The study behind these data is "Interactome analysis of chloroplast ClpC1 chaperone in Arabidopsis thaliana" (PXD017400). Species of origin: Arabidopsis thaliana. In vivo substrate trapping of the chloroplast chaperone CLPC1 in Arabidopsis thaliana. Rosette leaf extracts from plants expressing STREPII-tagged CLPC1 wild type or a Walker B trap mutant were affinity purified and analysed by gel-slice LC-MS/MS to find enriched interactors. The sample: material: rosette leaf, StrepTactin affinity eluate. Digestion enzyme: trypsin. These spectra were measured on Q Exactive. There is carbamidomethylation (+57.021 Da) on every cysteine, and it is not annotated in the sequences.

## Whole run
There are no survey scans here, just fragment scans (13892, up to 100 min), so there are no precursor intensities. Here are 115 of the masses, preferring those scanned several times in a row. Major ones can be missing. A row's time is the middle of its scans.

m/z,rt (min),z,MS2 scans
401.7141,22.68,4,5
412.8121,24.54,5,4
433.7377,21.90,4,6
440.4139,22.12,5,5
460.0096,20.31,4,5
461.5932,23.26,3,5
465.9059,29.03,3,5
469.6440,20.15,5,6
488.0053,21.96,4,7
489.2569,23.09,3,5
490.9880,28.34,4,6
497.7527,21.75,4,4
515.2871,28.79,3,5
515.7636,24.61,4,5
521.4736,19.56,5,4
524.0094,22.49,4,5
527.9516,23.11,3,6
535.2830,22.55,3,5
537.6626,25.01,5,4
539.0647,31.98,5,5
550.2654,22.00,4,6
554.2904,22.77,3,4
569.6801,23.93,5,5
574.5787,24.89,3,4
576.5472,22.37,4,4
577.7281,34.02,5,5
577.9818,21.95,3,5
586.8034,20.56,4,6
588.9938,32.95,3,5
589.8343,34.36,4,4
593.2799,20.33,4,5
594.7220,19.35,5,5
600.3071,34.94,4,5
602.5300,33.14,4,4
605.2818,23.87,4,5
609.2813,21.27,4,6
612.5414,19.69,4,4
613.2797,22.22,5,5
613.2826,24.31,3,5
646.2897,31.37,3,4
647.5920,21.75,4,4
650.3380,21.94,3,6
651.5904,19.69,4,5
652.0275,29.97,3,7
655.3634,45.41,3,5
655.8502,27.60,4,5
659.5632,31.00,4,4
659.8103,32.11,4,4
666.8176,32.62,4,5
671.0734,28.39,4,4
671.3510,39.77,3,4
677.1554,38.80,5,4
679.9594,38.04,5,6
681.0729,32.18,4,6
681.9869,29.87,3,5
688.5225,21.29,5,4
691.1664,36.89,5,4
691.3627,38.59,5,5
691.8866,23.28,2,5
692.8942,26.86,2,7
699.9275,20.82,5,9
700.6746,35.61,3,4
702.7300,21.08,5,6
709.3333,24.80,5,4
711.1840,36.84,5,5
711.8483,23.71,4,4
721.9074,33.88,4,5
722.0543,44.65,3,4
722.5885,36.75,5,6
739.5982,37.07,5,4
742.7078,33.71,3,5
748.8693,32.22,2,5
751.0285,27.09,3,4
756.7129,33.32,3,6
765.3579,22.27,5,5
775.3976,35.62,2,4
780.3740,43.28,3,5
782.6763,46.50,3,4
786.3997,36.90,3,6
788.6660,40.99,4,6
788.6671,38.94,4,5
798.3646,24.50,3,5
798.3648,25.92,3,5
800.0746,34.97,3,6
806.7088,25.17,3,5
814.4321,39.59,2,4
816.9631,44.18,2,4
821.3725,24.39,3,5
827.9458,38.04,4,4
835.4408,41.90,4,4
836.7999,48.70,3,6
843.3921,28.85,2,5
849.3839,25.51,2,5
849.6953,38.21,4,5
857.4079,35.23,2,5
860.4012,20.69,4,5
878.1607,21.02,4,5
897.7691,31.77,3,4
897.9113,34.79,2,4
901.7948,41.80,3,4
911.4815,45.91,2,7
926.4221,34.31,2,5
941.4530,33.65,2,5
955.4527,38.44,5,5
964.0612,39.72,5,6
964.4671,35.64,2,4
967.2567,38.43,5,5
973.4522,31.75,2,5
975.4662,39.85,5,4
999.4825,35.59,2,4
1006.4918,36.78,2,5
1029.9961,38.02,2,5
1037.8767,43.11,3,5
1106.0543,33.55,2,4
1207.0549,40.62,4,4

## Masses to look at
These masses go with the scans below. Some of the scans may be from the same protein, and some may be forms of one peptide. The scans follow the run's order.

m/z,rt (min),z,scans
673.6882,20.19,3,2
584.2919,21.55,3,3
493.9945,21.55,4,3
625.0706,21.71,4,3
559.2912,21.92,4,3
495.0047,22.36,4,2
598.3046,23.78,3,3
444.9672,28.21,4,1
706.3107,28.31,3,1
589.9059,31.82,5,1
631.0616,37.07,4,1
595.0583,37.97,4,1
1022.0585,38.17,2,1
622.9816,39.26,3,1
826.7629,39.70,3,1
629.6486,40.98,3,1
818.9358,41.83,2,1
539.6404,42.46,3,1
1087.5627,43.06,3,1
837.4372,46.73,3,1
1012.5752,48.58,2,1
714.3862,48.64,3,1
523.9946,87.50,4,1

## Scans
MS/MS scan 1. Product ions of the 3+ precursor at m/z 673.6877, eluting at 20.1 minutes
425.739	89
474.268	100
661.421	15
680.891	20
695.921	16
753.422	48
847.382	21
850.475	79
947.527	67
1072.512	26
Fragment ions:
y7	753.422
y8 +P	850.475
y8 2+	425.739
y9 +P	947.527
y9 2+	474.268
y13 2+	680.891
b8	847.382
b10 +PK	1072.512
ID: (+42.01)-ASSDKQTSPKPPPSPSPLR, probability 0.90
From: UDP-glucuronic acid decarboxylase 5 (UXS5, Q9SN95)

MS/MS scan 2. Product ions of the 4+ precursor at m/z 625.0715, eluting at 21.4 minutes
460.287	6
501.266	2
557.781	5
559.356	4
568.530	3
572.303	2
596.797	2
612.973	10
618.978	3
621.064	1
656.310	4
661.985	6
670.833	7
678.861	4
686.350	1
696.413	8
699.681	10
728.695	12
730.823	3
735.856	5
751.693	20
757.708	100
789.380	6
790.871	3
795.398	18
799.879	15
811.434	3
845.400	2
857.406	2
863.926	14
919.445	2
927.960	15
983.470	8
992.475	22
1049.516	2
Fragment ions:
y4	460.287
y5 +V	559.356
y6 +H	696.413
y7 +D	811.434
y12 2+	670.833
y14 2+ +EE	799.879
y15 2+ +K	863.926
y16 2+ +Q	927.960
y16 3+	618.978
y17 2+ +E	992.475
y17 3+	661.985
y18 3+ +I	699.681
y19 3+ +S	728.695
y20 3+ +S	757.708
y20 4+	568.530
y21 3+ +I	795.398
y21 4+	596.797
y14-H2O 2+	790.871
y16-NH3 2+	919.445
y17-H2O 2+	983.470
ID: IISSIEQKEESRGNDDHVTAIR, probability 0.99
From: 14-3-3-like protein GF14 omega (GRF2, Q01525)

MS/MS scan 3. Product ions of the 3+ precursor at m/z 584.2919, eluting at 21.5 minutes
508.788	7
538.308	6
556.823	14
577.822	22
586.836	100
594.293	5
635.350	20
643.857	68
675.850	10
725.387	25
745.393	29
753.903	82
Fragment ions:
y9 2+	538.308
y10 2+ +P	586.836
y11 2+ +N	643.857
y12 2+ +Y	725.387
y13 2+ +G	753.903
y10-H2O 2+	577.822
y11-NH3 2+	635.350
y13-NH3 2+	745.393
ID: DEGYNPSYGARPLRR, probability 0.90
From: Chaperone protein ClpC1, chloroplastic (CLPC1, Q9FI56)

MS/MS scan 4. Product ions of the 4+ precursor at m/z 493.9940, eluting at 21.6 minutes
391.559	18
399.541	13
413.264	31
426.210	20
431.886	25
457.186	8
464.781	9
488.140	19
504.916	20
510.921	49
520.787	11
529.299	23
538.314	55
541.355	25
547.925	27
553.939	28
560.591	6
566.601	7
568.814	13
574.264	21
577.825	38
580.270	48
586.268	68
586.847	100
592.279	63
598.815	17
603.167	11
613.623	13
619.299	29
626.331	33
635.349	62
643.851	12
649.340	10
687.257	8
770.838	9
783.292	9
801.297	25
Fragment ions: none
ID: unknown

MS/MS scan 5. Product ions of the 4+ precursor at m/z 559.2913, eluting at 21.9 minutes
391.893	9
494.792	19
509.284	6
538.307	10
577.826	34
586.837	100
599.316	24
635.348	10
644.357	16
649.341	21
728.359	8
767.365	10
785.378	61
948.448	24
Fragment ions:
y8 2+	494.792
y9 2+ +S	538.307
y10 2+ +P	586.837
b5	599.316
b6 +E	728.359
b7 +G	785.378
b8 +Y	948.448
y10-H2O 2+	577.826
y11-NH3 2+	635.348
b7-H2O	767.365
ID: ERVVDEGYNPSYGARPLRR, probability 0.90
From: Chaperone protein ClpC1, chloroplastic (CLPC1, Q9FI56)

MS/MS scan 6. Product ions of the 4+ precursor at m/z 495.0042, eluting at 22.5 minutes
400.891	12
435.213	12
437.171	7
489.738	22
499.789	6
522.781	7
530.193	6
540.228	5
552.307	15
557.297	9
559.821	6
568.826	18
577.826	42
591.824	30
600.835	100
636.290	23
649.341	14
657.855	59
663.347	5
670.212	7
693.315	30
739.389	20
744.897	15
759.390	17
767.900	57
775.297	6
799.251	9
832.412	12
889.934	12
Fragment ions:
y9 2+	552.307
y10 2+ +P	600.835
y10 3+	400.891
y11 2+ +N	657.855
y12 2+ +Y	739.389
y13 2+ +G	767.900
y14 2+ +E	832.412
y15 2+ +D	889.934
y10-H2O 2+	591.824
y11-NH3 2+	649.341
y13-NH3 2+	759.390
ID: VVDEGYNPS(+27.99)YGARPLRR, probability 0.35; alternatively something else, probability 0.65
From: Chaperone protein ClpC1, chloroplastic (CLPC1, Q9FI56), if the peptide is right

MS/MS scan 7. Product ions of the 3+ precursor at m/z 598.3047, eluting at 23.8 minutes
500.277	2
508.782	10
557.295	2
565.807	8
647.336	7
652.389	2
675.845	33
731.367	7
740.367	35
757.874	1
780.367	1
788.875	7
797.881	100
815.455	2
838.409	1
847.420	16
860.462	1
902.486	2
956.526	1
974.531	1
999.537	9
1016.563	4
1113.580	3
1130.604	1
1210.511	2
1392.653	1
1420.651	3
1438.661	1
Fragment ions:
y9	1016.563
y9 2+	508.782
y10 +N	1130.604
y10 2+	565.807
y11 2+ +Y	647.336
y12 2+ +G	675.845
y13 2+ +E	740.367
y14 2+ +D	797.881
y15 2+ +V	847.420
y6-NH3	652.389
y7-NH3	815.455
y8-NH3	902.486
y9-NH3	999.537
y9-NH3 2+	500.277
y10-NH3	1113.580
y10-NH3 2+	557.295
y13-H2O 2+	731.367
y14-H2O 2+	788.875
y15-H2O 2+	838.409
ID: VVDEGYNPSYGARPLR, probability 0.90
From: Chaperone protein ClpC1, chloroplastic (CLPC1, Q9FI56)

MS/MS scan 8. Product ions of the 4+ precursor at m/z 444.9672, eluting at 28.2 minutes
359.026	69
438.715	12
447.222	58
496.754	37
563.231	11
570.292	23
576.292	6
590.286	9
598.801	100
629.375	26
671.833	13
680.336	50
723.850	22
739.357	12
Fragment ions:
y6 2+	447.222
y7 2+ +V	496.754
y8 2+ +F	570.292
y9 2+ +G	598.801
y10 2+ +Y	680.336
y11 2+ +S	723.850
y4-NH3	576.292
y5-NH3	739.357
y6-NH3 2+	438.715
y9-NH3 2+	590.286
ID: DKSSYGFVHYFDRR, probability 0.90
From: Oligouridylate-binding protein 1C (UBP1C, Q9LJH8) (or a close relative)

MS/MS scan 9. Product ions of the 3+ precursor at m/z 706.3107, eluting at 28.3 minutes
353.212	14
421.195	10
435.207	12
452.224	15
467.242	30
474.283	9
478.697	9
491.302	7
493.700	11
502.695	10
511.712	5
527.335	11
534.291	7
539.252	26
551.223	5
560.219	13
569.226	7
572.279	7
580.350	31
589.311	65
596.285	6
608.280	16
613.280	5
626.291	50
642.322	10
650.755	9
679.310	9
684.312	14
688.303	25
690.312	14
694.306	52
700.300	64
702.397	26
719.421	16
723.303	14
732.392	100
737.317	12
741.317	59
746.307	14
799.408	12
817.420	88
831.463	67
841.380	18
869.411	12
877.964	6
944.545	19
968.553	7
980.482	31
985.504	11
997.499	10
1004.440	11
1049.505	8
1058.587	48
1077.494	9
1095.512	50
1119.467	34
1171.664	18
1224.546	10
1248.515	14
Fragment ions:
y3 +YNR	452.224
y4 +S	539.252
y5 +S	626.291
y6 +D	741.317
y7 +K	869.411
y7 2+	435.207
y8 2+ +E(+23.96)	511.712
y9 2+ +D	569.226
y10 2+ +Y	650.755
b4	474.283
b5 +D	589.311
b6 +L	702.397
b7 +D	817.420
b8 +Y	980.482
b9 +D	1095.512
b10 +E(+23.96)	1248.515
y5-H2O	608.280
y6-H2O	723.303
y9-H2O 2+	560.219
b5-NH3	572.279
b7-H2O	799.408
b9-H2O	1077.494
b12-H2O 2+	737.317
p-H2O 3+	700.300
ID: RIGFDLDYDEKDSSYNR + an aluminium ion in place of three protons (+23.958 Da) (site open), probability 0.90
From: Chaperone protein ClpC1, chloroplastic (CLPC1, Q9FI56)

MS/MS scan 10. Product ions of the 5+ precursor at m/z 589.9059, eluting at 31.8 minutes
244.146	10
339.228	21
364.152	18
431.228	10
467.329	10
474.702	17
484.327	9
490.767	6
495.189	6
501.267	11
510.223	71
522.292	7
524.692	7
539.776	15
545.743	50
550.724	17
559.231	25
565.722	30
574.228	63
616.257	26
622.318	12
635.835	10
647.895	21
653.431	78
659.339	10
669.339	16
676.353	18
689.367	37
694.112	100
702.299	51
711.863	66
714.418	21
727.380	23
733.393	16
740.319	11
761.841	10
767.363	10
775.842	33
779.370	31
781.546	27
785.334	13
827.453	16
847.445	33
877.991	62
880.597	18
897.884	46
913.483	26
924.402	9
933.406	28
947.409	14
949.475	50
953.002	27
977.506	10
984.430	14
Fragment ions:
y6	653.431
y8 +VK	880.597
y11 2+ +WEV	647.895
y15 2+	877.991
y19 3+	733.393
b13 2+	702.299
DFT internal	364.152
KPLK internal	467.329
ID: TAAYGHFGRDDPDFTWEVVKPLKPKA, probability 0.90
From: S-adenosylmethionine synthase 3 (METK3, Q9SJL8)

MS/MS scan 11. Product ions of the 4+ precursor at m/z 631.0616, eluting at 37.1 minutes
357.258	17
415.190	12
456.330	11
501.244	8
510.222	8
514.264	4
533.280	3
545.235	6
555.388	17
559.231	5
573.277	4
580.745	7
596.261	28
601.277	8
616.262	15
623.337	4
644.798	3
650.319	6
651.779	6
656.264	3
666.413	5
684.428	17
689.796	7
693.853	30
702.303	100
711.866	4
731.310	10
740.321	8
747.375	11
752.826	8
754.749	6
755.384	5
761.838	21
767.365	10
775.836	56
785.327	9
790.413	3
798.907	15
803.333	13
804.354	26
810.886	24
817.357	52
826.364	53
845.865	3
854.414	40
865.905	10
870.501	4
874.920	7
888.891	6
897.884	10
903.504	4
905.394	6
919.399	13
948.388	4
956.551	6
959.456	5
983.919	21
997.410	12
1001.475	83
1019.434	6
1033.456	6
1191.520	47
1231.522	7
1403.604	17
Fragment ions:
y5	555.388
y6 +E	684.428
y7 +W	870.501
b6	601.277
b11	1191.520
b11 2+	596.261
b12 2+ +P	644.798
b13 +D	1403.604
b13 2+	702.303
b14 2+ +F	775.836
b15 2+ +T	826.364
b16 2+ +W	919.399
b17 2+ +E	983.919
b18 2+ +V	1033.456
y6-H2O	666.413
b15-H2O 2+	817.357
a6	573.277
WEVV internal	514.264
ID: TAAYGHFGRDDPDFTWEVVKPL, probability 0.90
From: S-adenosylmethionine synthase 3 (METK3, Q9SJL8) (or a close relative)

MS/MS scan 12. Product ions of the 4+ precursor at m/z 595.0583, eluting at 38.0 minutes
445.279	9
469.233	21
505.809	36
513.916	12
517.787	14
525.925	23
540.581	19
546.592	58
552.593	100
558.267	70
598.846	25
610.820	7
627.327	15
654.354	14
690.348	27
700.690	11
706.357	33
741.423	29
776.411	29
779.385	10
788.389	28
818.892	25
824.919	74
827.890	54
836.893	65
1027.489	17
Fragment ions:
y6	741.423
y8 2+ +LR	505.809
y10 2+ +GE	598.846
y13 2+ +PE(+23.96)E	788.389
y13 3+	525.925
y19 3+	706.357
b15 2+	818.892
y11-H2O 2+	654.354
y13-H2O 2+	779.385
y14-NH3 2+	836.893
ID: FILIGSGNPEEGELRPQLLDR plus an aluminium ion in place of three protons (+23.958 Da), site not determined, probability 0.40; alternatively something else, probability 0.60
From: Magnesium-chelatase subunit ChlI-1, chloroplastic (CHLI1, P16127) (or a close relative), if the peptide is right

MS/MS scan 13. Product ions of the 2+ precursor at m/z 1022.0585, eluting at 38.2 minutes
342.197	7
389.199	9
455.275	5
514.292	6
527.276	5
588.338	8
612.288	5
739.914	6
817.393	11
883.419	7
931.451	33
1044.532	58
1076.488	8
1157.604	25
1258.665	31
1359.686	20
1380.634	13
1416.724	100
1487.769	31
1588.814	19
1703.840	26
Fragment ions:
y5	588.338
y7 +ND	817.393
y8 +N	931.451
y9 +L	1044.532
y10 +I	1157.604
y11 +T	1258.665
y12 +T	1359.686
y13 +G	1416.724
y14 +A	1487.769
y15 +T	1588.814
y16 +D	1703.840
ID: LLLDTAGTTILNNDQEALK, probability 0.99
From: Initiation factor 4F subunit (DUF1350) (T18D12_110, Q9M236)

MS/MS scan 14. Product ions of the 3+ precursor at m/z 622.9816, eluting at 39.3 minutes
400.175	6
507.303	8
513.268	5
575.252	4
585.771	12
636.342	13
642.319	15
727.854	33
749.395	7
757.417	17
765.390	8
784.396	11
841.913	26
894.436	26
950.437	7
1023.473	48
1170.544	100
Fragment ions:
y4	507.303
y5 +E	636.342
y6 +E	765.390
y7 +E	894.436
y8 +E	1023.473
y9 +F	1170.544
y9 2+	585.771
y10 2+ +L	642.319
y12 2+ +GN	727.854
y13 2+ +L	784.396
y14 2+ +D	841.913
ID: ALDLGNLFEEEEGFKR, probability 0.99
From: CBL-interacting serine/threonine-protein kinase 26 (CIPK26, Q84VQ3)

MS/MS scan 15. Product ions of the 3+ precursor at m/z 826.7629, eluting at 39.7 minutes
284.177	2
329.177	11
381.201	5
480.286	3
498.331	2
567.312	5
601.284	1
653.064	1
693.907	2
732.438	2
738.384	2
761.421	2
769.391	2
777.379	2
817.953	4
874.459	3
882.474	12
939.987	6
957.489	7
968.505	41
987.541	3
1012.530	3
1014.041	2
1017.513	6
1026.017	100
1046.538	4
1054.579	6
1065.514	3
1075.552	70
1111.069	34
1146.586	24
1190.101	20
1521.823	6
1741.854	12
Fragment ions:
y4	480.286
y5 +S	567.312
y13	1521.823
y13 2+	761.421
y14 2+ +L	817.953
y15 2+ +E	882.474
y16 2+ +D	939.987
y17 2+ +G	968.505
y18 2+ +D	1026.017
y19 2+ +V	1075.552
y20 2+ +A	1111.069
y21 2+ +A	1146.586
y22 2+ +S	1190.101
b4	329.177
y18-NH3 2+	1017.513
b15-H2O 2+	777.379
ID: VSAAVDGDELTVEERNLLSVAYK, probability 0.99
From: 14-3-3-like protein GF14 omega (GRF2, Q01525)

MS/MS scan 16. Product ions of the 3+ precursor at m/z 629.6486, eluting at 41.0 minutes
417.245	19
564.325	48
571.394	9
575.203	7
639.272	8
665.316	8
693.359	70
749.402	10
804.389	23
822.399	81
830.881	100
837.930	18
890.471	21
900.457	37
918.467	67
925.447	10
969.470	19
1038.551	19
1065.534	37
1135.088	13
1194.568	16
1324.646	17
Fragment ions:
y3 +LER	417.245
y5 +EF	693.359
y6 +E	822.399
y7 +F	969.470
y13 2+	830.881
b8	918.467
b9 +F	1065.534
b10 +E	1194.568
y6-H2O	804.389
b8-H2O	900.457
a8	890.471
ID: LIERDFGSFEEFLER, probability 0.90
From: Superoxide dismutase [Fe] 2, chloroplastic (FSD2, Q9LU64)

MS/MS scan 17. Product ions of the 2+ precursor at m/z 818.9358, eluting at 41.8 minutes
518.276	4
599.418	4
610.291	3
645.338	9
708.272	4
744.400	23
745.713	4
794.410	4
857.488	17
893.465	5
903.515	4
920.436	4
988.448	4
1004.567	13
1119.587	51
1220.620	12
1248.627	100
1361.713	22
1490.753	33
Fragment ions:
y4	518.276
y7 +LFD	893.465
b5	645.338
b6 +V	744.400
b7 +L	857.488
b8 +F	1004.567
b9 +D	1119.587
b10 +E	1248.627
b11 +I	1361.713
b12 +E	1490.753
ID: RPYT(+27.99)VVLFDEIEK, probability 0.65; alternatively (+27.99)-RPYTVVLFDEIEK, probability 0.25; alternatively something else, probability 0.10
From: Chaperone protein ClpC1, chloroplastic (CLPC1, Q9FI56)

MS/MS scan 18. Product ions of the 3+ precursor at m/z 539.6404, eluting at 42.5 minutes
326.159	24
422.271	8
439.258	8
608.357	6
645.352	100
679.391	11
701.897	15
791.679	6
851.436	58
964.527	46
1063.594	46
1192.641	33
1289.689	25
Fragment ions:
y3 +FKK	422.271
y4 +W	608.357
y5 +A	679.391
y7 +GD	851.436
y8 +L	964.527
y9 +V	1063.594
y10 +E	1192.641
y11 +P	1289.689
y11 2+	645.352
y12 2+ +I	701.897
IPEV internal	439.258
ID: ITIPEVLGDAWFKK, probability 0.99
From: CBL-interacting serine/threonine-protein kinase 26 (CIPK26, Q84VQ3)

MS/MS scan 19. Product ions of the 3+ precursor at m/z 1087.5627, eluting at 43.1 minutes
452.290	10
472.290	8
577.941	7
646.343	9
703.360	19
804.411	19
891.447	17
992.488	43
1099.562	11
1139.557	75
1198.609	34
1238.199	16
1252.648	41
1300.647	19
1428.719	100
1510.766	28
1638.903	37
Fragment ions:
y6	646.343
y7 +G	703.360
y8 +T	804.411
y9 +S	891.447
y10 +T	992.488
y11 +F	1139.557
y12 +I	1252.648
b10	1099.562
b11 +V	1198.609
b13 +TE	1428.719
PLLQ internal	452.290
ID: SVYVGNIHTQVTEPLLQEIFTSTGPVESSK, probability 0.90
From: Oligouridylate-binding protein 1C (UBP1C, Q9LJH8)

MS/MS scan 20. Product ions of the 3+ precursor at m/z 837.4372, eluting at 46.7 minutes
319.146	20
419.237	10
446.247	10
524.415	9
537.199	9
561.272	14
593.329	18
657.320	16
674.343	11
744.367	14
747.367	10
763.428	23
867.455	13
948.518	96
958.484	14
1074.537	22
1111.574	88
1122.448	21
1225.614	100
Fragment ions:
y5	593.329
y7 +GL	763.428
y8 2+ +Q	446.247
y9 +G	948.518
y10 +Y	1111.574
y11 +N	1225.614
b3 +FGN	319.146
b5 +IE	561.272
b6 +I	674.343
b6-NH3	657.320
b7-NH3	744.367
ID: FGNIEISPSAGVLNYGQGLFEGLK, probability 0.90
From: Branched-chain-amino-acid aminotransferase 3, chloroplastic (BCAT3, Q9M401)

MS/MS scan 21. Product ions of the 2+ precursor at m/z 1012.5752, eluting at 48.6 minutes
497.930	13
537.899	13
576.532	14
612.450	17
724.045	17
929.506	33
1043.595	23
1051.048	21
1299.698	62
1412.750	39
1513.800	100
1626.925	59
Fragment ions:
y8	929.506
y11 +QEL	1299.698
y12 +L	1412.750
y13 +T	1513.800
y14 +L	1626.925
ID: NVALLTLQELENGEVLLR, probability 0.90
From: Alpha-mannosidase At3g26720 (At3g26720, P94078)

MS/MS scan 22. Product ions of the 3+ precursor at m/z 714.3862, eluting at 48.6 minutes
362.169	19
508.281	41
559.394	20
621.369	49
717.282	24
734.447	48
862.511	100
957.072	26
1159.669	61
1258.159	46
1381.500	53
Fragment ions:
y4	508.281
y5 +L	621.369
y6 +L	734.447
y7 +Q	862.511
y10 +PSI	1159.669
PYT internal	362.169
ID: LGTYWPYTPSIQLLYGLR, probability 0.90
From: Serine--glyoxylate aminotransferase (AGT1, Q56YA5)

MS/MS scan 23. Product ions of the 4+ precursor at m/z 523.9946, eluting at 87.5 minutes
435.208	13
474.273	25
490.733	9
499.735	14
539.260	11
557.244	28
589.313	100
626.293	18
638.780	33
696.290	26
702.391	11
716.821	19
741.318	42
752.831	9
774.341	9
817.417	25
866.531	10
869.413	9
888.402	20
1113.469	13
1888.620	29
Relative to scan 9, the neutral mass is about 23.96 Da lighter. The peaks in common include that scan's b5, b6, b7, y4, y5, y6, y7 and y7 2+. Shifted by that mass, divided by the ion's charge: that scan's y8 2+ to 499.735, y9 2+ to 557.244, y10 2+ to 638.780.
Fragment ions:
y4	539.260
y5 +S	626.293
y6 +D	741.318
y7 +K	869.413
y7 2+	435.208
y8 2+ +E	499.735
y9 +D	1113.469
y9 2+	557.244
y10 2+ +Y	638.780
y11 2+ +D	696.290
y12 2+ +L	752.831
b4	474.273
b5 +D	589.313
b6 +L	702.391
b7 +D	817.417
y8-H2O 2+	490.733
ID: RIGFDLDYDEKDSSYNR, probability 0.99
From: Chaperone protein ClpC1, chloroplastic (CLPC1, Q9FI56)

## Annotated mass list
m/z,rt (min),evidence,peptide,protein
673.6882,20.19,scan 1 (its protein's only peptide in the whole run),(+42.01)-ASSDKQTSPKPPPSPSPLR,UXS5 (rests on one peptide)
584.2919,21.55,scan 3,DEGYNPSYGARPLRR,CLPC1
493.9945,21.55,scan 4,unknown,-
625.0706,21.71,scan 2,IISSIEQKEESRGNDDHVTAIR,GRF2
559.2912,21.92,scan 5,ERVVDEGYNPSYGARPLRR,CLPC1
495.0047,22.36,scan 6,VVDEGYNPS(+27.99)YGARPLRR (only a guess),"CLPC1, if the peptide is right"
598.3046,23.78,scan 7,VVDEGYNPSYGARPLR,CLPC1
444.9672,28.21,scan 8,DKSSYGFVHYFDRR,UBP1C (or a close relative)
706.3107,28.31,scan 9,"RIGFDLDYDEKDSSYNR plus an aluminium ion in place of three protons (+23.958 Da), site not determined",CLPC1
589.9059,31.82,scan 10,TAAYGHFGRDDPDFTWEVVKPLKPKA,METK3
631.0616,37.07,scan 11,TAAYGHFGRDDPDFTWEVVKPL,METK3 (or a close relative)
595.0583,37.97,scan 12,FILIGSGNPEEGELRPQLLDR with an aluminium ion in place of three protons (+23.958 Da) (unlocalised) (only a guess),"CHLI1 (or a close relative), if the peptide is right"
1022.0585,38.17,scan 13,LLLDTAGTTILNNDQEALK,Initiation factor 4F subunit (DUF1350) (Q9M236)
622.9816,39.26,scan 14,ALDLGNLFEEEEGFKR,CIPK26
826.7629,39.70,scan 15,VSAAVDGDELTVEERNLLSVAYK,GRF2
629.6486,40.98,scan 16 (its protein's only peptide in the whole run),LIERDFGSFEEFLER,FSD2 (rests on one peptide)
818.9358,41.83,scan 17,RPYT(+27.99)VVLFDEIEK (site uncertain),CLPC1
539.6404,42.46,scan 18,ITIPEVLGDAWFKK,CIPK26
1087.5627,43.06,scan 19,SVYVGNIHTQVTEPLLQEIFTSTGPVESSK,UBP1C
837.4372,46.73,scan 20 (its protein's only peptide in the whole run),FGNIEISPSAGVLNYGQGLFEGLK,BCAT3 (rests on one peptide)
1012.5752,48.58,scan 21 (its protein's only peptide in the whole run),NVALLTLQELENGEVLLR,At3g26720 (rests on one peptide)
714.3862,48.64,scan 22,LGTYWPYTPSIQLLYGLR,AGT1
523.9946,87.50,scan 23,RIGFDLDYDEKDSSYNR,CLPC1

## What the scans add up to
- Scans 2 and 15: 2 peptides of 14-3-3-like protein GF14 omega (GRF2, Q01525). These scans cover residues 31-53 and 65-86 of its 259 residues.
- Scans 3, 5, 7, 9, 17 and 23: 5 peptides of Chaperone protein ClpC1, chloroplastic (CLPC1, Q9FI56). These scans cover residues 709-721, 771-787 and 852-870 of its 929 residues. Scan 6 may belong here too.
- Scans 8 and 19: 2 peptides of Oligouridylate-binding protein 1C (UBP1C, Q9LJH8). These scans cover residues 60-89 and 94-107 of its 427 residues. 1 of the peptides could also come from a close relative.
- Scans 10 and 11: 2 peptides of S-adenosylmethionine synthase 3 (METK3, Q9SJL8). These scans cover residues 365-390 of its 390 residues. 1 of the peptides could also come from a close relative.
- Scans 14 and 18: 2 peptides of CBL-interacting serine/threonine-protein kinase 26 (CIPK26, Q84VQ3). These scans cover residues 257-270 and 322-337 of its 439 residues.